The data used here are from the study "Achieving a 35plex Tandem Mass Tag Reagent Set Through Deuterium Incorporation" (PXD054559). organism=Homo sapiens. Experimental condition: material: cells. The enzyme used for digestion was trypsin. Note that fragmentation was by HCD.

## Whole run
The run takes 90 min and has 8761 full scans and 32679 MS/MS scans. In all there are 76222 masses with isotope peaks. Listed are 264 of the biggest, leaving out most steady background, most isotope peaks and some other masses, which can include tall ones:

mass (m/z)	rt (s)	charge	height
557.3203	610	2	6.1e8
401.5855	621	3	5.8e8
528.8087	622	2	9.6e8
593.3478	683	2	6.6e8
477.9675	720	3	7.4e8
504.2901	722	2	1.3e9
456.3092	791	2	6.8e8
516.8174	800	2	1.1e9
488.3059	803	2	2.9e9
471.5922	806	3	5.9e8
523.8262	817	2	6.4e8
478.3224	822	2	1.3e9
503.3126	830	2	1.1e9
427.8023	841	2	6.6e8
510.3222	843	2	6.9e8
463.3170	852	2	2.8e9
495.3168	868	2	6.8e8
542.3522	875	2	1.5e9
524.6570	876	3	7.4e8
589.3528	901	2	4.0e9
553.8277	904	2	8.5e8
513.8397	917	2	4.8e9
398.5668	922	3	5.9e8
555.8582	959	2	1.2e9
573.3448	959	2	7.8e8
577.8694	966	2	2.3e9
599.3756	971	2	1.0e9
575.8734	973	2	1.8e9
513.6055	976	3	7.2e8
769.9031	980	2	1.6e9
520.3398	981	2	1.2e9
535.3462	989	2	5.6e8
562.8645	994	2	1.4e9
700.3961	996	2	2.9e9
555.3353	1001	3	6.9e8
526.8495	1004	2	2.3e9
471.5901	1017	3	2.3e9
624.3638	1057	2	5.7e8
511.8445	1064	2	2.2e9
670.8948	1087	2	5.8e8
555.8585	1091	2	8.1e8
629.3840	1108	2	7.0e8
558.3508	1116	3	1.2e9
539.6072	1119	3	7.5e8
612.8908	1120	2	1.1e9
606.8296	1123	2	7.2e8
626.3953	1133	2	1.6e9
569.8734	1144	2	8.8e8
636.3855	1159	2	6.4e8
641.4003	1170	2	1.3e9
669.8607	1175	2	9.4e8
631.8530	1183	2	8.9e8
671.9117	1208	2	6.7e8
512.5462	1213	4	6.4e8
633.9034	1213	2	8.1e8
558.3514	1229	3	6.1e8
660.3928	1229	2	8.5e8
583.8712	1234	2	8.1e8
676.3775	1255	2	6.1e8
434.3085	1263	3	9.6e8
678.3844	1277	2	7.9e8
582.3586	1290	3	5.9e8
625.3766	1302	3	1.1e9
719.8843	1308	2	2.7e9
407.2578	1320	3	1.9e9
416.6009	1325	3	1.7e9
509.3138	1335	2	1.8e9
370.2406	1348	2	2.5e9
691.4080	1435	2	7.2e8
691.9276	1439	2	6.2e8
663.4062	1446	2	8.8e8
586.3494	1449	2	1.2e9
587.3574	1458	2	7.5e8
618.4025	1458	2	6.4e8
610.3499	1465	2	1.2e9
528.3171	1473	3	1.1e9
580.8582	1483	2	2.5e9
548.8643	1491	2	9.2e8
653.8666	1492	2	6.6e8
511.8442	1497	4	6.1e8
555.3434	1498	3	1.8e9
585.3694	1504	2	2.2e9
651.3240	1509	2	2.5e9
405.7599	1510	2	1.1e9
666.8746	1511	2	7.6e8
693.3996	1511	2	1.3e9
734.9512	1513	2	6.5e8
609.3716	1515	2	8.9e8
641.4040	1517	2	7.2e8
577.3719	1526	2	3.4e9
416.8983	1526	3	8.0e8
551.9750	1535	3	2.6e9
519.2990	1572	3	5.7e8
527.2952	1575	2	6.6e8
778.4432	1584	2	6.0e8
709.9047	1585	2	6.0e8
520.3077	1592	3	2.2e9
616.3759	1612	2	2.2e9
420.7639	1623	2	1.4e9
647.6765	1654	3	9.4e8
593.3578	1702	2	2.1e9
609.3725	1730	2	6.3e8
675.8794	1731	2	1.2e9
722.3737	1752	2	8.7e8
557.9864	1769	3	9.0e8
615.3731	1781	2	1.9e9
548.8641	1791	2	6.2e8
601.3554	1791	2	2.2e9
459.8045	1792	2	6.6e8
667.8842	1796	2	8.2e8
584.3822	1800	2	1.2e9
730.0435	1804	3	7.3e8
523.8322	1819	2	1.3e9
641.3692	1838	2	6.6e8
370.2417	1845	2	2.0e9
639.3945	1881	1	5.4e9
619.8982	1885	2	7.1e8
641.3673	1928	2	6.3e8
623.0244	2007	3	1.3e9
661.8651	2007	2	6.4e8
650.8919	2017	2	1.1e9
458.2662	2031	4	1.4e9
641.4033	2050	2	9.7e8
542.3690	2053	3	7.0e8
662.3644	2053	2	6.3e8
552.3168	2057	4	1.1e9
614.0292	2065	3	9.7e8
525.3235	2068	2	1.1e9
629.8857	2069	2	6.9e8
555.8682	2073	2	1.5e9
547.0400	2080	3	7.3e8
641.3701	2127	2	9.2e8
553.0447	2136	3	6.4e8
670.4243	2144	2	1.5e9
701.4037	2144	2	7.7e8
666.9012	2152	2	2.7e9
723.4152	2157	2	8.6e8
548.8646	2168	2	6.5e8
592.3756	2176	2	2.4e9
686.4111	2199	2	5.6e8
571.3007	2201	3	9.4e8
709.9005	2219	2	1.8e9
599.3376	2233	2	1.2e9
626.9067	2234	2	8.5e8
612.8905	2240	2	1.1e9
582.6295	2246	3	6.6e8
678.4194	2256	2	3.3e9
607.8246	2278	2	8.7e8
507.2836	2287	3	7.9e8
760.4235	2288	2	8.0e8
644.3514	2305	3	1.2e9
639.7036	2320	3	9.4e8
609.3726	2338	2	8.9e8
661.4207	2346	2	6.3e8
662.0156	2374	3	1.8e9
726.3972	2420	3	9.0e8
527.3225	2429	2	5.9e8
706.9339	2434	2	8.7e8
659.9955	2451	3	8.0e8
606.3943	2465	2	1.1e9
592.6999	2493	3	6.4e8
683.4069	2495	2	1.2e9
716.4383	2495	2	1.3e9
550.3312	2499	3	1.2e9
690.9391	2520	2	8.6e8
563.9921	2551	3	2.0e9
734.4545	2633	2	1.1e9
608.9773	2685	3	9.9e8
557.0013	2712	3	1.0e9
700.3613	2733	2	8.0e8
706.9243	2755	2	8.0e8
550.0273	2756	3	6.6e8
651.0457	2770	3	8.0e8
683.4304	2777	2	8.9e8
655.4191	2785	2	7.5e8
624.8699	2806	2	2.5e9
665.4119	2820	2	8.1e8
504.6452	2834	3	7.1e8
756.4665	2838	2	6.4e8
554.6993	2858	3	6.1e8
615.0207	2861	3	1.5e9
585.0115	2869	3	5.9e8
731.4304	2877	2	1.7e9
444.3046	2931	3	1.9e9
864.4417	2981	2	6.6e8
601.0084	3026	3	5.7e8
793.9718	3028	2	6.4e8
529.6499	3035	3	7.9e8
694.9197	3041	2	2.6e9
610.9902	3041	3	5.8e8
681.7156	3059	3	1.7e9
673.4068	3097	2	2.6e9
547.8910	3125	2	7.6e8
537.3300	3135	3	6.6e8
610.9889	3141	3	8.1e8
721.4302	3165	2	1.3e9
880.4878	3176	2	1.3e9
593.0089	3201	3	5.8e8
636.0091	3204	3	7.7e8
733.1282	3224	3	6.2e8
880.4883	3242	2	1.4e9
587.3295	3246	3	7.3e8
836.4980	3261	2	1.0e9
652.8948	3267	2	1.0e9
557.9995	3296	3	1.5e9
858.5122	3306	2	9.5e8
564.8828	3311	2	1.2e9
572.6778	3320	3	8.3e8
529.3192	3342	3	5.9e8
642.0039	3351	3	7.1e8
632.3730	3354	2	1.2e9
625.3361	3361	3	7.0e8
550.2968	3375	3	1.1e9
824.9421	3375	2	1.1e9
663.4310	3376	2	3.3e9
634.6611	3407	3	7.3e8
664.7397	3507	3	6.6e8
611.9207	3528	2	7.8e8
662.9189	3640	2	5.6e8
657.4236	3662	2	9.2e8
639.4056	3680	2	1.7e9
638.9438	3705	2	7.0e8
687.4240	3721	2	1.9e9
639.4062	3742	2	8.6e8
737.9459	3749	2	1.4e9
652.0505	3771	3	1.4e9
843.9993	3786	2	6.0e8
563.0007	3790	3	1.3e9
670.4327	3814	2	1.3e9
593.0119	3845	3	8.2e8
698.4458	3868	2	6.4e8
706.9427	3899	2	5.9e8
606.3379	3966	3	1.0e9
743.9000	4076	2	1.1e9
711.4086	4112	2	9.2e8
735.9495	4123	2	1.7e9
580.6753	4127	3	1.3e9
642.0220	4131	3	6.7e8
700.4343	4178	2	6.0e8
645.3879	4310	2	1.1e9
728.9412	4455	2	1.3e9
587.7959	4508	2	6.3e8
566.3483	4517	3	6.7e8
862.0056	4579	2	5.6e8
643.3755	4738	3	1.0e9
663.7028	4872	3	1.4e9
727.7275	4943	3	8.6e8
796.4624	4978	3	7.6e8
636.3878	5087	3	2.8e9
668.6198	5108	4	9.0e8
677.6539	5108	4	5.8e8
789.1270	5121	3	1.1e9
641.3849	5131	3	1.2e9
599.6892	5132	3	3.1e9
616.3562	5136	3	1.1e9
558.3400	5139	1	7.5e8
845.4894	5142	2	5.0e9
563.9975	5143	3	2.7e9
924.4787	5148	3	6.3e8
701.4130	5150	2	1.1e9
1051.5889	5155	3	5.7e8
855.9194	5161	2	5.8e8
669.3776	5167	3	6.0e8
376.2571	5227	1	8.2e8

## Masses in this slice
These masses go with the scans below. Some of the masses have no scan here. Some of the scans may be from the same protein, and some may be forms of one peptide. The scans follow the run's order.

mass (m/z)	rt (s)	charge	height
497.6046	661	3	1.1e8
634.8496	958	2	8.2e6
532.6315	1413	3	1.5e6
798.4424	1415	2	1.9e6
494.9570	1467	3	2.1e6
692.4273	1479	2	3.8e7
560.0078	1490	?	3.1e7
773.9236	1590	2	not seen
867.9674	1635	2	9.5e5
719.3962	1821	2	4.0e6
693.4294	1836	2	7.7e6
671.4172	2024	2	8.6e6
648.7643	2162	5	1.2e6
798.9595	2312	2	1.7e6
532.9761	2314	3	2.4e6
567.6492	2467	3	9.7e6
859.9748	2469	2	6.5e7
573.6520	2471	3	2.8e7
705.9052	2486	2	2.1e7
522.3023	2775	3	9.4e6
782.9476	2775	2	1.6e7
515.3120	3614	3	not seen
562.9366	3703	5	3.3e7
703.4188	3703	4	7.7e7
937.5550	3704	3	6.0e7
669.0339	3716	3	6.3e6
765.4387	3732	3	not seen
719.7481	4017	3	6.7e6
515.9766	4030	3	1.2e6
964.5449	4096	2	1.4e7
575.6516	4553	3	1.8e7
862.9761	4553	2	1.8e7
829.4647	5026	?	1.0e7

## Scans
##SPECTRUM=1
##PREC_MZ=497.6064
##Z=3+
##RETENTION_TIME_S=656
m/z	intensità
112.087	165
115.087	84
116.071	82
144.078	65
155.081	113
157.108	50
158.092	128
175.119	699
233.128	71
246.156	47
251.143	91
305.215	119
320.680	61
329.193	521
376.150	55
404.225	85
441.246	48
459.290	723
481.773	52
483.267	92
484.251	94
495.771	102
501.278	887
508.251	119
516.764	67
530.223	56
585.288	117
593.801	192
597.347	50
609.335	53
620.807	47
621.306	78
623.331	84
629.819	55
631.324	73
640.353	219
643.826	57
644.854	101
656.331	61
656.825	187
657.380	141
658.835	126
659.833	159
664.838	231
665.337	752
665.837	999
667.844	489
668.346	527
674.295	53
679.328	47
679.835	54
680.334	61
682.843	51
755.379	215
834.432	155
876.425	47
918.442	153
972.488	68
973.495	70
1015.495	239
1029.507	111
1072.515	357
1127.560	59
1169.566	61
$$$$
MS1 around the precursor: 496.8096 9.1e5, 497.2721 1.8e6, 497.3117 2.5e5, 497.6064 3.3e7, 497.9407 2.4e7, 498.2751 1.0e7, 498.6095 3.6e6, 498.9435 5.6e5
Sequence: [TMTpro]-PGPYDRPGTAR, firm
Source protein: Heterogeneous nuclear ribonucleoprotein F (HNRNPF, P52597)
Annotation: imm(R-NH3) = 112.087; GP internal = 155.081; y1-H2O = 157.108; y1-NH3 = 158.092; y1 = 175.119; y2 = 246.156; y5(2+) = 251.143; intact tag = 305.215; y6-NH3(2+) = 320.680; y6(2+) = 329.193; PYD internal = 376.150; y4 = 404.225; b2 = 459.290; y5-H2O = 483.267; y5-NH3 = 484.251; b6(2+) = 495.771; y5 = 501.278; y9-NH3(2+) = 508.251; y9(2+) = 516.764; b9(2+) = 623.331; y6-NH3 = 640.353; y6 = 657.380; y7-NH3 = 755.379; b5 = 834.432; y8-NH3 = 918.442; y9-NH3 = 1015.495; y10-NH3 = 1072.515

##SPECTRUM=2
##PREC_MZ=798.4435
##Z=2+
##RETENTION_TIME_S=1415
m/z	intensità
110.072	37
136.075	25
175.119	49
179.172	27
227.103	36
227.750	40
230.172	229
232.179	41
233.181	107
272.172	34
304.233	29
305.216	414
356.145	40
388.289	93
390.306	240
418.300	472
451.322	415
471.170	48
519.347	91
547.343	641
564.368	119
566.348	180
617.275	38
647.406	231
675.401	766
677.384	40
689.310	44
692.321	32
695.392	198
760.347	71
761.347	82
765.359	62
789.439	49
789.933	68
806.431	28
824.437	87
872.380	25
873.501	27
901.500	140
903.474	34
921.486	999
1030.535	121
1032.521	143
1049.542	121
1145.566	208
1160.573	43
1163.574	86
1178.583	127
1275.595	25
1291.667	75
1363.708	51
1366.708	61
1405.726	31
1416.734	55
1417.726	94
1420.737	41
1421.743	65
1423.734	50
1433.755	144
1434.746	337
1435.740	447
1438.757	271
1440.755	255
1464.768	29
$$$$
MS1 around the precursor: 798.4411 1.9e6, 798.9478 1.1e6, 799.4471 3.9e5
Sequence: [TMTpro]-LEQPEEDK[TMTpro], firm
Source protein: Protein AF-17 (MLLT6, P55198)
Annotation: PE internal = 227.103; intact tag = 305.216; PEE internal = 356.145; a1 = 390.306; b1 = 418.300; y1 = 451.322; PEED internal = 471.170; a2 = 519.347; b2 = 547.343; y2 = 566.348; a3 = 647.406; b3 = 675.401; y3-H2O = 677.384; y3 = 695.392; precursor-H2O(2+) = 789.439; precursor-NH3(2+) = 789.933; y4-H2O = 806.431; y4 = 824.437; a5 = 873.501; b5 = 901.500; y5-H2O = 903.474; y5 = 921.486; b6 = 1030.535; y6-NH3 = 1032.521; y6 = 1049.542; b7 = 1145.566; y7-H2O = 1160.573; y7 = 1178.583

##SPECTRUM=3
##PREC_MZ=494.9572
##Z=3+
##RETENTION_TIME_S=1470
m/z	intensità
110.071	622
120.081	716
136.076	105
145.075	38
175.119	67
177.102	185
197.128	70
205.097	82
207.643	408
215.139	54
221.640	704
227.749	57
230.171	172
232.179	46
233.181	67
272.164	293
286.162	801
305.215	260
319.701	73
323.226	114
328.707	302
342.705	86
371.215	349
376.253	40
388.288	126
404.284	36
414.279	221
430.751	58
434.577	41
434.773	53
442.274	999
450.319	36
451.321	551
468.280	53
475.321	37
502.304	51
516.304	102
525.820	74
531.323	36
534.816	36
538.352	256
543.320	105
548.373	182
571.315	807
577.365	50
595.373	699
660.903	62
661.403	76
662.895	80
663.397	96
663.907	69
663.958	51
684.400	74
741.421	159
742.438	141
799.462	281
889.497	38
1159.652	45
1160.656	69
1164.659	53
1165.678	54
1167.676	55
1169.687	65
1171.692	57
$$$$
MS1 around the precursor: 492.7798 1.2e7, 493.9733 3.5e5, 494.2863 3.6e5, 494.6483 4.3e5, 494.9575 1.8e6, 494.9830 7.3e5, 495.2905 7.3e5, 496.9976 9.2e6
Sequence: [TMTpro]-HEIGFGSK[TMTpro], firm
Source protein: Parkinson disease protein 7 (PARK7, Q99497)
Annotation: imm(H) = 110.071; imm(F) = 120.081; GF-CO internal = 177.102; GF internal = 205.097; b1(2+) = 221.640; b2(2+) = 286.162; intact tag = 305.215; b3(2+) = 342.705; b4(2+) = 371.215; a1 = 414.279; b1 = 442.274; y1 = 451.321; y2 = 538.352; a2 = 543.320; b2 = 571.315; y3-H2O = 577.365; y3 = 595.373; b3 = 684.400; b4 = 741.421; y4 = 742.438; y5 = 799.462

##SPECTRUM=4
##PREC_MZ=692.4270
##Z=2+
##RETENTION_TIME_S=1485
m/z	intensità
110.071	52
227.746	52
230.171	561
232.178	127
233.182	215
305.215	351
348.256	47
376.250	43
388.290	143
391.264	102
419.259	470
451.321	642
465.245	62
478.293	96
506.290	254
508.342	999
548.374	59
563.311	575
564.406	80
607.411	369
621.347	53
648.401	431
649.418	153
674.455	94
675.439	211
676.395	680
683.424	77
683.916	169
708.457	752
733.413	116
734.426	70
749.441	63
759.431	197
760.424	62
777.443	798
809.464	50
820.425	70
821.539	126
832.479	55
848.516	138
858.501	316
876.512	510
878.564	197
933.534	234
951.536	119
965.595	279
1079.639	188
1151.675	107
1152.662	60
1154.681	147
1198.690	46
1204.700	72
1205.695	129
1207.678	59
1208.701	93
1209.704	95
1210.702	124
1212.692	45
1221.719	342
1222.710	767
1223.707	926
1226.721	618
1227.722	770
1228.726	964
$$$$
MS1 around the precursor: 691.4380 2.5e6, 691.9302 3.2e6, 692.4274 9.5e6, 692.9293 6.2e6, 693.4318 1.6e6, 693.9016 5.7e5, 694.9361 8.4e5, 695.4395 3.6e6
Sequence: [TMTpro]-NSGITVGK[TMTpro], firm
Source protein: tRNA wybutosine-synthesizing protein 3 homolog (TYW3, Q6IPR3)
Annotation: intact tag = 305.215; a1 = 391.264; b1 = 419.259; y1 = 451.321; a2 = 478.293; b2 = 506.290; y2 = 508.342; b3 = 563.311; y3 = 607.411; a4 = 648.401; b4 = 676.395; precursor-H2O(2+) = 683.424; precursor-NH3(2+) = 683.916; y4 = 708.457; b5-H2O = 759.431; b5-NH3 = 760.424; b5 = 777.443; y5 = 821.539; a6 = 848.516; b6-H2O = 858.501; b6 = 876.512; y6 = 878.564; b7 = 933.534; y7 = 965.595

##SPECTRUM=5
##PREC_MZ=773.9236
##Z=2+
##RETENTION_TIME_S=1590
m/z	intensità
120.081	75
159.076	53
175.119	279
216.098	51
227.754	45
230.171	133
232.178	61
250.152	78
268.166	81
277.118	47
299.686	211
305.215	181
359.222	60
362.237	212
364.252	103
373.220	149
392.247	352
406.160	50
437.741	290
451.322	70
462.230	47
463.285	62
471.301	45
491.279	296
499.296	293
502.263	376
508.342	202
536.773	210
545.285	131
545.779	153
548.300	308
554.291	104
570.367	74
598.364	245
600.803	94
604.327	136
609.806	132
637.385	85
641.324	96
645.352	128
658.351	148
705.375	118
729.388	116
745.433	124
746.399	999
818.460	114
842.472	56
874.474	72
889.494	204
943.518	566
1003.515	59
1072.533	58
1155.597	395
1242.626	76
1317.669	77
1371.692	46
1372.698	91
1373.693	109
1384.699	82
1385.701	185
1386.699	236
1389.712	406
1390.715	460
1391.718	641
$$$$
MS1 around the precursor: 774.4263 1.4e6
Sequence: [TMTpro]-SPDTLAPVASER, firm
Source protein: CBP80/20-dependent translation initiation factor (CTIF, O43310)
Annotation: y1 = 175.119; APV internal = 268.166; intact tag = 305.215; a1 = 364.252; b1 = 392.247; y4 = 462.230; b3 = 604.327; y6-NH3 = 641.324; y6 = 658.351; b4 = 705.375; y7 = 729.388; b5 = 818.460; y8 = 842.472; b6 = 889.494; y9 = 943.518; y11 = 1155.597

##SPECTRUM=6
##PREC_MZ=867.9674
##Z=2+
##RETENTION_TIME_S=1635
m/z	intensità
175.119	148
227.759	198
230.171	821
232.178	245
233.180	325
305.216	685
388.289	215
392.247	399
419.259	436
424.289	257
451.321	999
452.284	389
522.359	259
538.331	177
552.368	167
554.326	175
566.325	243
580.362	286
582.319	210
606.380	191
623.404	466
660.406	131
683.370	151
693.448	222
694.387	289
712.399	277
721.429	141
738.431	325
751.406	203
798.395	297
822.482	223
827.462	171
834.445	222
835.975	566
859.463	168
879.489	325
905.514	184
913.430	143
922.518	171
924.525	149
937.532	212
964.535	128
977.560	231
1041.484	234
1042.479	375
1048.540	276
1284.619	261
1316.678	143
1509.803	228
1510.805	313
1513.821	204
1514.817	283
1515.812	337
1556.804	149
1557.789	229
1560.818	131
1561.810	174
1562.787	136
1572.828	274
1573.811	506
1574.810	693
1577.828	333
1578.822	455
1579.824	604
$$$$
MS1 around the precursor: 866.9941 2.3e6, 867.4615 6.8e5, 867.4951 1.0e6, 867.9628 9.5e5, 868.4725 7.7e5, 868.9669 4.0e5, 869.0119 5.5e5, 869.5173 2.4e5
Sequence: [TMTpro]-FNQGM[Oxidation]VDTAK[TMTpro], firm
Source protein: Protein disulfide isomerase CRELD2 (CRELD2, Q6UXH1)
Annotation: intact tag = 305.216; y5(2+) = 419.259; a1 = 424.289; y1 = 451.321; b1 = 452.284; y2 = 522.359; a2 = 538.331; b2 = 566.325; y3-NH3 = 606.380; y3 = 623.404; b3 = 694.387; y4 = 738.431; b4 = 751.406; b5-CH4SO = 834.445; precursor-CH4SO(2+) = 835.975; precursor-NH3(2+) = 859.463; y7-CH4SO = 977.560; b7-CH4SO = 1048.540; b9 = 1284.619

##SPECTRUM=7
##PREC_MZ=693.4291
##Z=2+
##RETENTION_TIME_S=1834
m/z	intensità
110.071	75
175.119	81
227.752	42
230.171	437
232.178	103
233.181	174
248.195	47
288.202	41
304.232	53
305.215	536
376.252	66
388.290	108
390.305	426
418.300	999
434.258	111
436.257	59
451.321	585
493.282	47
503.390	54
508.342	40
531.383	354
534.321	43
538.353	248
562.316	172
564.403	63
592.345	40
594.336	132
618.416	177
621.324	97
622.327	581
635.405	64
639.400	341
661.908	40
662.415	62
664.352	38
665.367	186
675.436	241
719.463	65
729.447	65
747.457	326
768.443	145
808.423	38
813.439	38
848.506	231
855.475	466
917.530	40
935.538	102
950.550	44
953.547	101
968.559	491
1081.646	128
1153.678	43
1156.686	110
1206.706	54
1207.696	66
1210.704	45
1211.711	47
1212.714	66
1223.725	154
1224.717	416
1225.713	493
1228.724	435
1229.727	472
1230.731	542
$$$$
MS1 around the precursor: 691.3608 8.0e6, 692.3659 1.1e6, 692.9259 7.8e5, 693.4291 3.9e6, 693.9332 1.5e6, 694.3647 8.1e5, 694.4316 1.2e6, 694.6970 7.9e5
Sequence: [TMTpro]-IISETSK[TMTpro], firm
Source protein: Kinesin-like protein KIF20B (KIF20B, Q96Q89)
Annotation: intact tag = 305.215; a1 = 390.305; b1 = 418.300; y1 = 451.321; a2 = 503.390; b2 = 531.383; y2 = 538.353; b3 = 618.416; y3 = 639.400; a4 = 719.463; b4-H2O = 729.447; b4 = 747.457; y4 = 768.443; b5 = 848.506; y5 = 855.475; b6-H2O = 917.530; b6 = 935.538; y6-H2O = 950.550; y6 = 968.559

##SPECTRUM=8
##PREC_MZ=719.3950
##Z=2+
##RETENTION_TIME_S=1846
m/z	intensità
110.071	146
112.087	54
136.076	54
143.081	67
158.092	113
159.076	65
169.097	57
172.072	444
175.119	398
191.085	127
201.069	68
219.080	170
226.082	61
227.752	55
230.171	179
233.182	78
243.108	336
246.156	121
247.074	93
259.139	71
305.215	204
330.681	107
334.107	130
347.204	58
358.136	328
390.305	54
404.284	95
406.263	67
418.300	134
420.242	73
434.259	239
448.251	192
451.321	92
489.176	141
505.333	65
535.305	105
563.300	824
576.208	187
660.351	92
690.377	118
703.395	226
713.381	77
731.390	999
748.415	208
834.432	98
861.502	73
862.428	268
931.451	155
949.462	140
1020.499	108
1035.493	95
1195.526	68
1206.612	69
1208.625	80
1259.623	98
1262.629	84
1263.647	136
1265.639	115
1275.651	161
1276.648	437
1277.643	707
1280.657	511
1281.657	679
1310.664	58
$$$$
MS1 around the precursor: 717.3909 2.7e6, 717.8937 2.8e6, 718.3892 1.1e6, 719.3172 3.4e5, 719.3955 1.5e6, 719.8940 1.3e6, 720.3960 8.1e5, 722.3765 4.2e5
Sequence: [TMTpro]-LSNEIETATR, firm
Source protein: Kinesin-like protein KIF20B (KIF20B, Q96Q89)
Annotation: imm(R-NH3) = 112.087; y1-NH3 = 158.092; y1 = 175.119; y2-NH3 = 259.139; intact tag = 305.215; y3 = 347.204; a1 = 390.305; b1 = 418.300; y4 = 448.251; b2 = 505.333; y6 = 690.377; b4-NH3 = 731.390; b4 = 748.415; b5 = 861.502; y9 = 1020.499

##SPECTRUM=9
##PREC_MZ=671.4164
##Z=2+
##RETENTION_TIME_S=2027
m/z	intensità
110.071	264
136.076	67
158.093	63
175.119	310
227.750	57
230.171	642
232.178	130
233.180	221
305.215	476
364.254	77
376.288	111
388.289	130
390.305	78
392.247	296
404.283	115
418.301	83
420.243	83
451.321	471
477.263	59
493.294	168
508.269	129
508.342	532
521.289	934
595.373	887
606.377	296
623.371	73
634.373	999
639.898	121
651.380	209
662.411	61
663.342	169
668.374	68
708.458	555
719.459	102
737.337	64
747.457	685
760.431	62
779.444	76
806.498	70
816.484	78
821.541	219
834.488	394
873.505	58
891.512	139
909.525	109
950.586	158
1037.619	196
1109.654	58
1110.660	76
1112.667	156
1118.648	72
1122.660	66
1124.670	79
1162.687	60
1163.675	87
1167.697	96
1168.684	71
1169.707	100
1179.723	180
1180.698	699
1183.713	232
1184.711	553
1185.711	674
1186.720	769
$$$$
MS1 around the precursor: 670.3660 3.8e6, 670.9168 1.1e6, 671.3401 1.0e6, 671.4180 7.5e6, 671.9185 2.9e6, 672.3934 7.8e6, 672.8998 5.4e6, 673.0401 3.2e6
Sequence: [TMTpro]-SEILSGK[TMTpro], firm
Source protein: Tyrosine-protein phosphatase non-receptor type 9 (PTPN9, P43378)
Annotation: intact tag = 305.215; a1 = 364.254; b1 = 392.247; y1 = 451.321; a2 = 493.294; y2 = 508.342; b2 = 521.289; y3 = 595.373; a3 = 606.377; b3 = 634.373; precursor-H2O(2+) = 662.411; y4 = 708.458; a4 = 719.459; b4 = 747.457; a5 = 806.498; b5-H2O = 816.484; y5 = 821.541; b5 = 834.488; b6-H2O = 873.505; b6 = 891.512; y6 = 950.586

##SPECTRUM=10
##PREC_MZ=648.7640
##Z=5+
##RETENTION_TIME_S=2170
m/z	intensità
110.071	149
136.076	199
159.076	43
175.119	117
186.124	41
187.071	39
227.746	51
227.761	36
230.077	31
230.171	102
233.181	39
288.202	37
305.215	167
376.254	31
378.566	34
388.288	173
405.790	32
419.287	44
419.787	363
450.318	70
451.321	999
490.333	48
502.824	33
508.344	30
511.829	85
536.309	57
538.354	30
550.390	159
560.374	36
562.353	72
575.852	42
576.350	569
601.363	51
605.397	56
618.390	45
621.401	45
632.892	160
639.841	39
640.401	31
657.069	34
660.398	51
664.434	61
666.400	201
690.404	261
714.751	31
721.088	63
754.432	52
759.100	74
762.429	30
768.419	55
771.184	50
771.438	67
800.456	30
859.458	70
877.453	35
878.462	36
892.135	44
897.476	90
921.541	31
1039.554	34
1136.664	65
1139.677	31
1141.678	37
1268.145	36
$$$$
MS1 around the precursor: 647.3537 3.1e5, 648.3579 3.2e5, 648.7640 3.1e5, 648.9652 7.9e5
Sequence: [TMTpro]-TK[TMTpro]PSELDQGK[TMTpro]YDADDNVK[TMTpro], firm
Source protein: Rab-like protein 2A (RABL2A, Q9UBK7) (or a close relative)
Annotation: imm(Y) = 136.076; DA-CO internal = 159.076; DA internal = 187.071; DN internal = 230.077; intact tag = 305.215; b2(2+) = 419.787; y1 = 451.321; GK[TMTpro] internal = 490.333; b4-H2O(2+) = 502.824; b4(2+) = 511.829; y2 = 550.390; b5(2+) = 576.350; QGK[TMTpro] internal = 618.390; b6(2+) = 632.892; y3 = 664.434; b10(3+) = 666.400; b7(2+) = 690.404; b8(2+) = 754.432; b12(3+) = 759.100; y4-NH3 = 762.429; GK[TMTpro]YD internal = 768.419; b15(3+) = 859.458; y5-NH3 = 877.453; y5-NH3+i = 878.462; b16(3+) = 897.476

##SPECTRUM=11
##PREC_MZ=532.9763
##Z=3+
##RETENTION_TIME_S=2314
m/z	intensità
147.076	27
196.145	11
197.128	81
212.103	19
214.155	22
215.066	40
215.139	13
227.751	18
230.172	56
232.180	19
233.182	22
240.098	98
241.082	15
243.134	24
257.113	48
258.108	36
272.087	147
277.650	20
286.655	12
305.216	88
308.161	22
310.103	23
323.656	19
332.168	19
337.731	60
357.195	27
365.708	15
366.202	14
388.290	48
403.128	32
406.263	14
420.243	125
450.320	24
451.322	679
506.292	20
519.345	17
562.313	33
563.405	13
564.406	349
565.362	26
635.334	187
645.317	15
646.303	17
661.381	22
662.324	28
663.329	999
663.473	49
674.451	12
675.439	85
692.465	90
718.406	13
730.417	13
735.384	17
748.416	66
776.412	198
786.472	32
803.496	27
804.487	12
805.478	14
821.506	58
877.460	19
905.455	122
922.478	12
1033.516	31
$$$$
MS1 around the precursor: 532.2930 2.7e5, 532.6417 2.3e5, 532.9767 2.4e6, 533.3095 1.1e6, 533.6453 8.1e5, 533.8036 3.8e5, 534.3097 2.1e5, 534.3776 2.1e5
Sequence: [TMTpro]-DNEIEQLK[TMTpro], firm
Source protein: Kinesin-like protein KIF20B (KIF20B, Q96Q89)
Annotation: EI-CO internal = 215.139; EQ-H2O internal = 240.098; EI internal = 243.134; EQ internal = 258.108; intact tag = 305.216; b1 = 420.243; y1 = 451.322; a2 = 506.292; y2 = 564.406; a3 = 635.334; b3-H2O = 645.317; b3-NH3 = 646.303; b3 = 663.329; y3-H2O = 674.451; y3-NH3 = 675.439; y3 = 692.465; a4 = 748.416; b4 = 776.412; y4-H2O = 803.496; y4-NH3 = 804.487; y4 = 821.506; a5 = 877.460; b5 = 905.455; b6 = 1033.516

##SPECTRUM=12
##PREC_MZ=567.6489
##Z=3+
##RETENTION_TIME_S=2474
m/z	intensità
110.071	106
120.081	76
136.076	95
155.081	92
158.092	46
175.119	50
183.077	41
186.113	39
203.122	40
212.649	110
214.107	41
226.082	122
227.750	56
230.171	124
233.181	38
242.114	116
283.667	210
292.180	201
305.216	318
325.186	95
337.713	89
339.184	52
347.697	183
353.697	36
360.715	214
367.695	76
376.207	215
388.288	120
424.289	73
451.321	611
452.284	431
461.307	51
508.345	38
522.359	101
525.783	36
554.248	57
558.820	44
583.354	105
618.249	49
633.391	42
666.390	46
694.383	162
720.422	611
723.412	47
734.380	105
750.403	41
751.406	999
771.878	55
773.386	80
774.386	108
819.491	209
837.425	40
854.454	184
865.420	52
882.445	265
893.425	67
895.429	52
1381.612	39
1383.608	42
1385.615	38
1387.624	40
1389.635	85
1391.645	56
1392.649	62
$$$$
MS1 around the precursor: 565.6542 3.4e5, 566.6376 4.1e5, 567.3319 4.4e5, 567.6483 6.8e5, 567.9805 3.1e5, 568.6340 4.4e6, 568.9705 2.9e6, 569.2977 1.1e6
Relative to scan 6, the neutral mass is about 34.00 Da lighter. The peaks in common include scan 6's b1, b3, b4, y1 and y2.
Sequence: [TMTpro]-FNQGMVDT[Dehydrated]AK[TMTpro], tentative or [TMTpro]-FNQGMVD[Dehydrated]TAK[TMTpro], speculative
Source protein: Protein disulfide isomerase CRELD2 (CRELD2, Q6UXH1)
Annotation for the leading candidate: imm(F) = 120.081; T[Dehydrated]A internal = 155.081; intact tag = 305.216; y4(2+) = 360.715; a1 = 424.289; y1 = 451.321; b1 = 452.284; y2 = 522.359; a3 = 666.390; b3 = 694.383; y4 = 720.422; a4 = 723.412; b4-NH3 = 734.380; b4 = 751.406; y5 = 819.491; a5 = 854.454; b5-NH3 = 865.420; b5 = 882.445

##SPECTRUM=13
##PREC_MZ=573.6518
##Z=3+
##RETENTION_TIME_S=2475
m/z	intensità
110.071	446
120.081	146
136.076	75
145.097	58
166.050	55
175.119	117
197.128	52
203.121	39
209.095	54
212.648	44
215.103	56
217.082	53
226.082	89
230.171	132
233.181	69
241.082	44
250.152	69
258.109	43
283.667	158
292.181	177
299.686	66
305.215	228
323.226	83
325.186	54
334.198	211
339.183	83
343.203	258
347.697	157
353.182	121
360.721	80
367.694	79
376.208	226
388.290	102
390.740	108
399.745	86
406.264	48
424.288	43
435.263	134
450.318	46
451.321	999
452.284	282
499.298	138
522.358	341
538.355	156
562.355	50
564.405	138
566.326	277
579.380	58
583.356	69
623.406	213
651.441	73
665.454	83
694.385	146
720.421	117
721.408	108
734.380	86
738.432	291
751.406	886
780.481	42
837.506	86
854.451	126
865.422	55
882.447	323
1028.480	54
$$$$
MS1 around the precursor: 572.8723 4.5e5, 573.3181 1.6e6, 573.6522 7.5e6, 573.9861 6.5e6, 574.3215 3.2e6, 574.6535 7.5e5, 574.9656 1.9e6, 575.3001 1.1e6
Against scan 6, the neutral mass is about 15.99 Da lighter. The peaks in common include that scan's b1, b2, b3, b4, y1, y2, y3 and y4.
Sequence: [TMTpro]-FNQGMVDTAK[TMTpro], firm
Source protein: Protein disulfide isomerase CRELD2 (CRELD2, Q6UXH1)
Annotation: imm(F) = 120.081; VD internal = 215.103; DT internal = 217.082; intact tag = 305.215; a1 = 424.288; y1 = 451.321; b1 = 452.284; y2 = 522.358; b2 = 566.326; y3 = 623.406; b3 = 694.385; y4-H2O = 720.421; y4-NH3 = 721.408; b4-NH3 = 734.380; y4 = 738.432; b4 = 751.406; y5 = 837.506; a5 = 854.451; b5-NH3 = 865.422; b5 = 882.447

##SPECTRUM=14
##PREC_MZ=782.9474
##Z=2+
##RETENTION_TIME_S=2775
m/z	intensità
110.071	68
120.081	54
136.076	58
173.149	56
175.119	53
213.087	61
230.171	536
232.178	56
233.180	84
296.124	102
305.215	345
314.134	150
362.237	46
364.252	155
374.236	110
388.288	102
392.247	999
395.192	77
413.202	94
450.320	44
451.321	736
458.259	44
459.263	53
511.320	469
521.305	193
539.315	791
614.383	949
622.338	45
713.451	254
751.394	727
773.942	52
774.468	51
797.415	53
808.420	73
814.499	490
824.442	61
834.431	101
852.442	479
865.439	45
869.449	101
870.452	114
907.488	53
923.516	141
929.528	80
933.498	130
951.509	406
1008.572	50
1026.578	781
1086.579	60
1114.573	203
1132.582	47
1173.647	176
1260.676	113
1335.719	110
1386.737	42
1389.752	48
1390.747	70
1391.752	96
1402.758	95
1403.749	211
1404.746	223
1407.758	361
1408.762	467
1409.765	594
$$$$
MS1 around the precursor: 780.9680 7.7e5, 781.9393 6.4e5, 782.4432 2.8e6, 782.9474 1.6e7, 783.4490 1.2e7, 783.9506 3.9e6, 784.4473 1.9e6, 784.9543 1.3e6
Sequence: [TMTpro]-SFPDTVYK[TMTpro], firm
Source protein: Dihydropyrimidinase-related protein 5 (DPYSL5, Q9BPU6)
Annotation: imm(F) = 120.081; imm(Y) = 136.076; PD internal = 213.087; PDT-H2O internal = 296.124; intact tag = 305.215; PDT internal = 314.134; a1 = 364.252; b1 = 392.247; PDTV internal = 413.202; y1 = 451.321; a2 = 511.320; b2-H2O = 521.305; b2 = 539.315; y2 = 614.383; y3 = 713.451; b4 = 751.394; precursor-H2O(2+) = 773.942; y4 = 814.499; a5 = 824.442; b5-H2O = 834.431; b5 = 852.442; a6 = 923.516; y5 = 929.528; b6-H2O = 933.498; b6 = 951.509; y6-H2O = 1008.572; y6 = 1026.578; a7 = 1086.579; b7 = 1114.573; y7 = 1173.647

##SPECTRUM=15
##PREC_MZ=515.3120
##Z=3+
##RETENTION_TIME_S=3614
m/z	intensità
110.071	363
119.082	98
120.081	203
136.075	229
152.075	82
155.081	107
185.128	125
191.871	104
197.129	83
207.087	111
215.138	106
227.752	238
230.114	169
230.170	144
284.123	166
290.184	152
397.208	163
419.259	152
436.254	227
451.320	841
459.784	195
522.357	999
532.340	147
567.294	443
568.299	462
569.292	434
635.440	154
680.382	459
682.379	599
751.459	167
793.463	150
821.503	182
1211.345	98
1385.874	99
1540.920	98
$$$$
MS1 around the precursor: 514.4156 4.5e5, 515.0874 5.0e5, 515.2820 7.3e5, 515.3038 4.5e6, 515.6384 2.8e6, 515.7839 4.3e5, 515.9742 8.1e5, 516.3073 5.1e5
Sequence: [TMTpro]-MMLITQAK[TMTpro], good
Source protein: Kinesin-like protein KIF20B (KIF20B, Q96Q89)
Annotation: b1 = 436.254; y1 = 451.320; y2 = 522.357; b2 = 567.294; b3 = 680.382; y4 = 751.459; b4 = 793.463

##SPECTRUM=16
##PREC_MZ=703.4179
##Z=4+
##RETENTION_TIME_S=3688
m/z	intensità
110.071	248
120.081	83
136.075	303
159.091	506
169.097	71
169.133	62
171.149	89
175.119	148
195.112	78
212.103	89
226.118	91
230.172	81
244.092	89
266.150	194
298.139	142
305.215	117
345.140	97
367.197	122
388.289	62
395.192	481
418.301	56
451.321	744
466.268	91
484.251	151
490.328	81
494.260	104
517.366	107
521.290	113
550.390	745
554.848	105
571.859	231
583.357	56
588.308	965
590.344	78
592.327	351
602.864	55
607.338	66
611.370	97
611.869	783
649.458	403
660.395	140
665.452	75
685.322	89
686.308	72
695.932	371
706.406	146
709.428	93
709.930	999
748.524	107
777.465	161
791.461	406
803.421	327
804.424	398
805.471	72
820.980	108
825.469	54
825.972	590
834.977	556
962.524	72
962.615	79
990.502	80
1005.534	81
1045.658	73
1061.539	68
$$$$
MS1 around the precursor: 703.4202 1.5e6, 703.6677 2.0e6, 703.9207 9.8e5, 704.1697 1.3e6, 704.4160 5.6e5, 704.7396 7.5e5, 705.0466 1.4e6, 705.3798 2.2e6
Sequence: [TMTpro]-K[TMTpro]LEEGGPVYSPPAEVVVK[TMTpro], firm
Source protein: Mitochondrial proton/calcium exchanger protein (LETM1, O95202)
Annotation: imm(Y) = 136.075; PA internal = 169.097; PP internal = 195.112; GGP internal = 212.103; EGG internal = 244.092; PPA internal = 266.150; PAE internal = 298.139; intact tag = 305.215; PPAE internal = 395.192; y1 = 451.321; b3(2+) = 490.328; PPAEV internal = 494.260; y2 = 550.390; b4(2+) = 554.848; y8(2+) = 571.859; b5(2+) = 583.357; b6-H2O(2+) = 602.864; b6(2+) = 611.869; y3 = 649.458; b7(2+) = 660.395; b8(2+) = 709.930; y4 = 748.524; b9(2+) = 791.461; b10-H2O(2+) = 825.972; b10(2+) = 834.977; b3-NH3 = 962.615; y7 = 1045.658

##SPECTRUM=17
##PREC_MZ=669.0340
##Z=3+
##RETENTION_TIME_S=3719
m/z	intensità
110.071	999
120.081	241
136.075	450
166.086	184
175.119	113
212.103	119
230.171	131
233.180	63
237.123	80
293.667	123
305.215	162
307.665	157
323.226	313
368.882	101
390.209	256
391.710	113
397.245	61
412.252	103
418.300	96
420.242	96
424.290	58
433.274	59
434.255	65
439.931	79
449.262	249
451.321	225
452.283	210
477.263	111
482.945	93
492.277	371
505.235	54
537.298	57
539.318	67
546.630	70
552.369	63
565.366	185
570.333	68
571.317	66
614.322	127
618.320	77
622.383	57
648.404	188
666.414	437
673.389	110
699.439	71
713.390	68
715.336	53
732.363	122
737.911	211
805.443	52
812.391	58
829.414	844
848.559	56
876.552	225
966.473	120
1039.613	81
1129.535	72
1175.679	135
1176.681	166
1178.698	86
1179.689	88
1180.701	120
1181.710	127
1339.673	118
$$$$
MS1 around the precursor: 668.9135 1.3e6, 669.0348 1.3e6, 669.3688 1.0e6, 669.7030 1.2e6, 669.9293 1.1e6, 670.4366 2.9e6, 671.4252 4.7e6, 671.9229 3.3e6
Sequence: [TMTpro]-FLTPIYHPNIDSAGR, firm
Source protein: Ubiquitin-conjugating enzyme E2 T (UBE2T, Q9NPD8)
Annotation: imm(H) = 110.071; imm(F) = 120.081; imm(Y) = 136.075; y1 = 175.119; PN internal = 212.103; intact tag = 305.215; y4 = 390.209; a1 = 424.290; b1 = 452.283; y5 = 505.235; b2 = 565.366; y6 = 618.320; b3-H2O = 648.404; b3 = 666.414; y7-NH3 = 715.336; y7 = 732.363; y8-NH3 = 812.391; y8 = 829.414; a5 = 848.559; b5 = 876.552; y9 = 966.473; b6 = 1039.613; y10 = 1129.535; b7 = 1176.681; y12 = 1339.673

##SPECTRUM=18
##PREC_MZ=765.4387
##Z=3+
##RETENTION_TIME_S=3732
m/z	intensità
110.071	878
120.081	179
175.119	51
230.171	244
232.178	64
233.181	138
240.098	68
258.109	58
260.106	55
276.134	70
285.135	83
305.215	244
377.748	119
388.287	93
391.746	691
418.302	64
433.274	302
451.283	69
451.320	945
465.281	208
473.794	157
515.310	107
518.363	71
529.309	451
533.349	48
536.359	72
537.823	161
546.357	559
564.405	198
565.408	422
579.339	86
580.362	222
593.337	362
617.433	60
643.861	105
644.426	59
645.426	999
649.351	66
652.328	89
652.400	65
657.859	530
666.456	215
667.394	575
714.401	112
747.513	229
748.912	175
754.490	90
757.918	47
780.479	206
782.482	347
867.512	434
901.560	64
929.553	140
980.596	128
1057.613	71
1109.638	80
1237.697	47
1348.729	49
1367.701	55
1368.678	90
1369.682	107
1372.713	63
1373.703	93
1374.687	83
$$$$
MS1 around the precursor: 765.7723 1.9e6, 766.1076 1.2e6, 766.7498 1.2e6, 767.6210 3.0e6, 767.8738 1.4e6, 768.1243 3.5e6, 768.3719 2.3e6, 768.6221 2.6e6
Sequence: [TMTpro]-QIVHFQQELSLSEK[TMTpro], firm
Source protein: Kinesin-like protein KIF20B (KIF20B, Q96Q89)
Annotation: imm(H) = 110.071; imm(F) = 120.081; QE-H2O internal = 240.098; QE internal = 258.109; FQ internal = 276.134; HF internal = 285.135; intact tag = 305.215; b4(2+) = 391.746; b1 = 433.274; y1 = 451.320; b5(2+) = 465.281; a2 = 518.363; b6(2+) = 529.309; b2 = 546.357; y2 = 580.362; b7(2+) = 593.337; a3 = 617.433; b3 = 645.426; b8-NH3(2+) = 649.351; b8(2+) = 657.859; y3 = 667.394; b9(2+) = 714.401; b10-H2O(2+) = 748.912; a4 = 754.490; b10(2+) = 757.918; y4 = 780.479; b4 = 782.482; y5 = 867.512; a5 = 901.560; b5 = 929.553; y6 = 980.596; b6 = 1057.613; y7 = 1109.638; y8 = 1237.697; y9-NH3 = 1348.729

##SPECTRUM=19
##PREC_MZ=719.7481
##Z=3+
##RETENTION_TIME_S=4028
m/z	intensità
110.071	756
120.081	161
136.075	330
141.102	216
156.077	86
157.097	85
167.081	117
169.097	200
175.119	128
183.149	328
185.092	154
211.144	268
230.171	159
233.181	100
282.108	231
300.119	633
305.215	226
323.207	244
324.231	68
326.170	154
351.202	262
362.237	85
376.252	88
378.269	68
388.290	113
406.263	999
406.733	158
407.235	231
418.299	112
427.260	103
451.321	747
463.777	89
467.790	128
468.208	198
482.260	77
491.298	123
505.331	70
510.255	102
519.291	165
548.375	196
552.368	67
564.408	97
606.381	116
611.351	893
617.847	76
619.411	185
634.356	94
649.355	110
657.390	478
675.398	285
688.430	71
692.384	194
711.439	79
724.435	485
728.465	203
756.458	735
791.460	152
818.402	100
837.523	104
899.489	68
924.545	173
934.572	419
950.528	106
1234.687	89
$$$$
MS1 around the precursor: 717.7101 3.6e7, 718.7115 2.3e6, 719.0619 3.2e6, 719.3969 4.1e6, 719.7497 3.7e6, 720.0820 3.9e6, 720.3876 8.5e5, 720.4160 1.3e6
Sequence: [TMTpro]-TPPGVPAPSDPLLC[Carbamidomethyl]K[TMTpro], firm
Source protein: RNA-binding motif, single-stranded-interacting protein 2 (RBMS2, Q15434)
Annotation: PSD-H2O internal = 282.108; PSD internal = 300.119; intact tag = 305.215; PLL internal = 324.231; DPL internal = 326.170; PPGV internal = 351.202; a1 = 378.269; b1 = 406.263; y1 = 451.321; y5(2+) = 467.790; PAPSD internal = 468.208; PSDPL internal = 510.255; PPGVPA internal = 519.291; y2 = 611.351; b4 = 657.390; y10-H2O(2+) = 692.384; y3 = 724.435; a5 = 728.465; b5 = 756.458; y4 = 837.523; b7 = 924.545; y5 = 934.572

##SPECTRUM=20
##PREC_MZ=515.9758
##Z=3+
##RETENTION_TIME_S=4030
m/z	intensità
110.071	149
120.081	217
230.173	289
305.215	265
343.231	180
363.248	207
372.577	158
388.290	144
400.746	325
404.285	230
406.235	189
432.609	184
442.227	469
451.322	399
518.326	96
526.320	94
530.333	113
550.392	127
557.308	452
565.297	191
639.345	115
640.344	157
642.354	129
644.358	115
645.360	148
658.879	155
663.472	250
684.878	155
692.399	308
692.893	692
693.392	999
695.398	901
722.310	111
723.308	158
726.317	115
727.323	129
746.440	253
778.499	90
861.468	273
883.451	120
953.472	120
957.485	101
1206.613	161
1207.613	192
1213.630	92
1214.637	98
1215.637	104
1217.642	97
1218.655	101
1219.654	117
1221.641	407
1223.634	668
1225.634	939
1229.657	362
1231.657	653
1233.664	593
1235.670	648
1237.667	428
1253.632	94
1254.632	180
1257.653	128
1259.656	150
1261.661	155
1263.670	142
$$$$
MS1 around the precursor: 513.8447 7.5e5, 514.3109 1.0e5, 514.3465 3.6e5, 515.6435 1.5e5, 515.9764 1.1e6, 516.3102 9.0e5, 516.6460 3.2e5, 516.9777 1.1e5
Sequence: [TMTpro]-VNIDDLVK[TMTpro] and a sodium ion in place of a proton (+21.982 Da), position not fixed by the fragments, tentative
Source protein: Mitochondrial proton/calcium exchanger protein (LETM1, O95202), if the peptide is right
Annotation: intact tag = 305.215; y4(2+) = 400.746; b1 = 404.285; y1 = 451.322; b2 = 518.326; y2 = 550.392; y3 = 663.472; b4 = 746.440; b5 = 883.451

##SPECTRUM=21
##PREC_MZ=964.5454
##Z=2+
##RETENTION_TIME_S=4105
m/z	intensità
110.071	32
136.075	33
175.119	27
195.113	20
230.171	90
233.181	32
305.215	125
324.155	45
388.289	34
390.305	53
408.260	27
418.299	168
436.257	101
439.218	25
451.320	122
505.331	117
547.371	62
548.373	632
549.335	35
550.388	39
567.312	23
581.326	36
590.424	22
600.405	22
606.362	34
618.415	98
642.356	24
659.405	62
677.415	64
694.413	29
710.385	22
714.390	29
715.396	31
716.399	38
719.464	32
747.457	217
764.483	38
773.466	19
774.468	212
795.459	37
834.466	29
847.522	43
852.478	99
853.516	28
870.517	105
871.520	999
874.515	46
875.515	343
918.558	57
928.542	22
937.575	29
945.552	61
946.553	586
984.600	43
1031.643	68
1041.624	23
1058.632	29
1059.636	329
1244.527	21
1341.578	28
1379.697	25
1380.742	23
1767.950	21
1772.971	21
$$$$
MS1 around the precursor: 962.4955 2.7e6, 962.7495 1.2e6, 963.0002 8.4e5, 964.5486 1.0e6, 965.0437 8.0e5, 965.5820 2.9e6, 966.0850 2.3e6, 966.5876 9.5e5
Sequence: [TMTpro]-MLGPEGGEGFVVK[TMTpro], fair
Source protein: Heterogeneous nuclear ribonucleoprotein F (HNRNPF, P52597), if the peptide is right
Annotation: intact tag = 305.215; a1 = 408.260; b1 = 436.257; y1 = 451.320; b2 = 549.335; y2 = 550.388; b3 = 606.362

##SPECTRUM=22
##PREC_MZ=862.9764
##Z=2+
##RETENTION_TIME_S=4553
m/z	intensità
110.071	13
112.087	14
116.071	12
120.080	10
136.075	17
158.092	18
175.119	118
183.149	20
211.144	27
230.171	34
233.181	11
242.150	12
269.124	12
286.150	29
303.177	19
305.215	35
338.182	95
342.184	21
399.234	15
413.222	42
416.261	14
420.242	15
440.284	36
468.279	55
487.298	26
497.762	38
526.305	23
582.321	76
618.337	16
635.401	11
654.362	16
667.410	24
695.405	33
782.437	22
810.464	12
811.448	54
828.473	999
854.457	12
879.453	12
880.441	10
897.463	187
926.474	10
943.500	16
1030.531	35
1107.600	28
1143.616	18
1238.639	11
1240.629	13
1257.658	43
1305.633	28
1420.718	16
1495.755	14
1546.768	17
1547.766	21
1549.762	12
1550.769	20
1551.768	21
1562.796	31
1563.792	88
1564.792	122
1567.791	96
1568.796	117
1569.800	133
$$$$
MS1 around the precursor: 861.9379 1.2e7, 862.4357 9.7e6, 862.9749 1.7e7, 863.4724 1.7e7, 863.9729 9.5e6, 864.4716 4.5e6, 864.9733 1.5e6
Sequence: [TMTpro]-YNISDPLMALQR, good
Source protein: CTTNBP2 N-terminal-like protein (CTTNBP2NL, Q9P2B4)
Annotation: imm(R-NH3) = 112.087; imm(Y) = 136.075; y1-NH3 = 158.092; y1 = 175.119; PL-CO internal = 183.149; PL internal = 211.144; LQ internal = 242.150; y2-NH3 = 286.150; y2 = 303.177; intact tag = 305.215; PLM internal = 342.184; y3-NH3 = 399.234; PLMA internal = 413.222; y3 = 416.261; a1 = 440.284; b1 = 468.279; y4 = 487.298; PLMAL internal = 526.305; b2 = 582.321; y5 = 618.337; PLMALQ internal = 654.362; a3 = 667.410; b3 = 695.405; b4 = 782.437; y7-NH3 = 811.448; y7 = 828.473; precursor-NH3(2+) = 854.457; b5-H2O = 879.453; b5-NH3 = 880.441; b5 = 897.463; y8-NH3 = 926.474; y8 = 943.500; y9 = 1030.531; b7 = 1107.600; y10 = 1143.616; b8 = 1238.639; y11-NH3 = 1240.629; y11 = 1257.658

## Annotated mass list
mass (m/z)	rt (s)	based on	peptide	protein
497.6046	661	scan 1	[TMTpro]-PGPYDRPGTAR	HNRNPF
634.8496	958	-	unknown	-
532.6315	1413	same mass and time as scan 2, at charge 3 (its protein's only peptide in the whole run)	[TMTpro]-LEQPEEDK[TMTpro]	MLLT6 (rests on one peptide)
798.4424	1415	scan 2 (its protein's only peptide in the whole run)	[TMTpro]-LEQPEEDK[TMTpro]	MLLT6 (rests on one peptide)
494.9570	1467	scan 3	[TMTpro]-HEIGFGSK[TMTpro]	PARK7
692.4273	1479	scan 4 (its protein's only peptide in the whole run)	[TMTpro]-NSGITVGK[TMTpro]	TYW3 (rests on one peptide)
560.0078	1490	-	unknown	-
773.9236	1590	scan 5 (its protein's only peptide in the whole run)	[TMTpro]-SPDTLAPVASER	CTIF (rests on one peptide)
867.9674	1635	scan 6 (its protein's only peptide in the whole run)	[TMTpro]-FNQGM[Oxidation]VDTAK[TMTpro]	CRELD2 (rests on one peptide)
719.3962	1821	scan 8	[TMTpro]-LSNEIETATR	KIF20B
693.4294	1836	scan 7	[TMTpro]-IISETSK[TMTpro]	KIF20B
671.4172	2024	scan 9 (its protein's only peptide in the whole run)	[TMTpro]-SEILSGK[TMTpro]	PTPN9 (rests on one peptide)
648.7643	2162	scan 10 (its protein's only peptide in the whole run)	[TMTpro]-TK[TMTpro]PSELDQGK[TMTpro]YDADDNVK[TMTpro]	RABL2A (or a close relative) (rests on one peptide)
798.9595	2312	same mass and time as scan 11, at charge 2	[TMTpro]-DNEIEQLK[TMTpro]	KIF20B
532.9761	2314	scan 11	[TMTpro]-DNEIEQLK[TMTpro]	KIF20B
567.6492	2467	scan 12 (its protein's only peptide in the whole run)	[TMTpro]-FNQGMVDT[Dehydrated]AK[TMTpro] (site uncertain)	CRELD2 (rests on one peptide)
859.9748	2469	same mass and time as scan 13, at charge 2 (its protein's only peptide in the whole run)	[TMTpro]-FNQGMVDTAK[TMTpro]	CRELD2 (rests on one peptide)
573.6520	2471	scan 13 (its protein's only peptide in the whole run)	[TMTpro]-FNQGMVDTAK[TMTpro]	CRELD2 (rests on one peptide)
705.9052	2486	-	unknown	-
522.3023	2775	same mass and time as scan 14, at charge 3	[TMTpro]-SFPDTVYK[TMTpro]	DPYSL5
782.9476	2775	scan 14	[TMTpro]-SFPDTVYK[TMTpro]	DPYSL5
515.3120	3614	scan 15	[TMTpro]-MMLITQAK[TMTpro]	KIF20B
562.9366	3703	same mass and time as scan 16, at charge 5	[TMTpro]-K[TMTpro]LEEGGPVYSPPAEVVVK[TMTpro]	LETM1
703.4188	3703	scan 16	[TMTpro]-K[TMTpro]LEEGGPVYSPPAEVVVK[TMTpro]	LETM1
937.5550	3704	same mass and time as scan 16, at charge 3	[TMTpro]-K[TMTpro]LEEGGPVYSPPAEVVVK[TMTpro]	LETM1
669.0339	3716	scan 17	[TMTpro]-FLTPIYHPNIDSAGR	UBE2T
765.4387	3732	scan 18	[TMTpro]-QIVHFQQELSLSEK[TMTpro]	KIF20B
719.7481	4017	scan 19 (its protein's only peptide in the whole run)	[TMTpro]-TPPGVPAPSDPLLC[Carbamidomethyl]K[TMTpro]	RBMS2 (rests on one peptide)
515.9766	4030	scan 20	[TMTpro]-VNIDDLVK[TMTpro] + a sodium ion in place of a proton (+21.982 Da) (site open) (only a guess)	LETM1, if the peptide is right
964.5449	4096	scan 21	[TMTpro]-MLGPEGGEGFVVK[TMTpro] (uncertain)	HNRNPF, if the peptide is right
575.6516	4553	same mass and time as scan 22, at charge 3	[TMTpro]-YNISDPLMALQR	CTTNBP2NL
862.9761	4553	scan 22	[TMTpro]-YNISDPLMALQR	CTTNBP2NL
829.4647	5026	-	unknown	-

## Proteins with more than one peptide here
- Scans 7, 8, 11, 15 and 18: 5 peptides of Kinesin-like protein KIF20B (KIF20B, Q96Q89). These scans cover residues 911-924, 964-973, 1467-1474, 1544-1551 and 1553-1559 of its 1820 residues.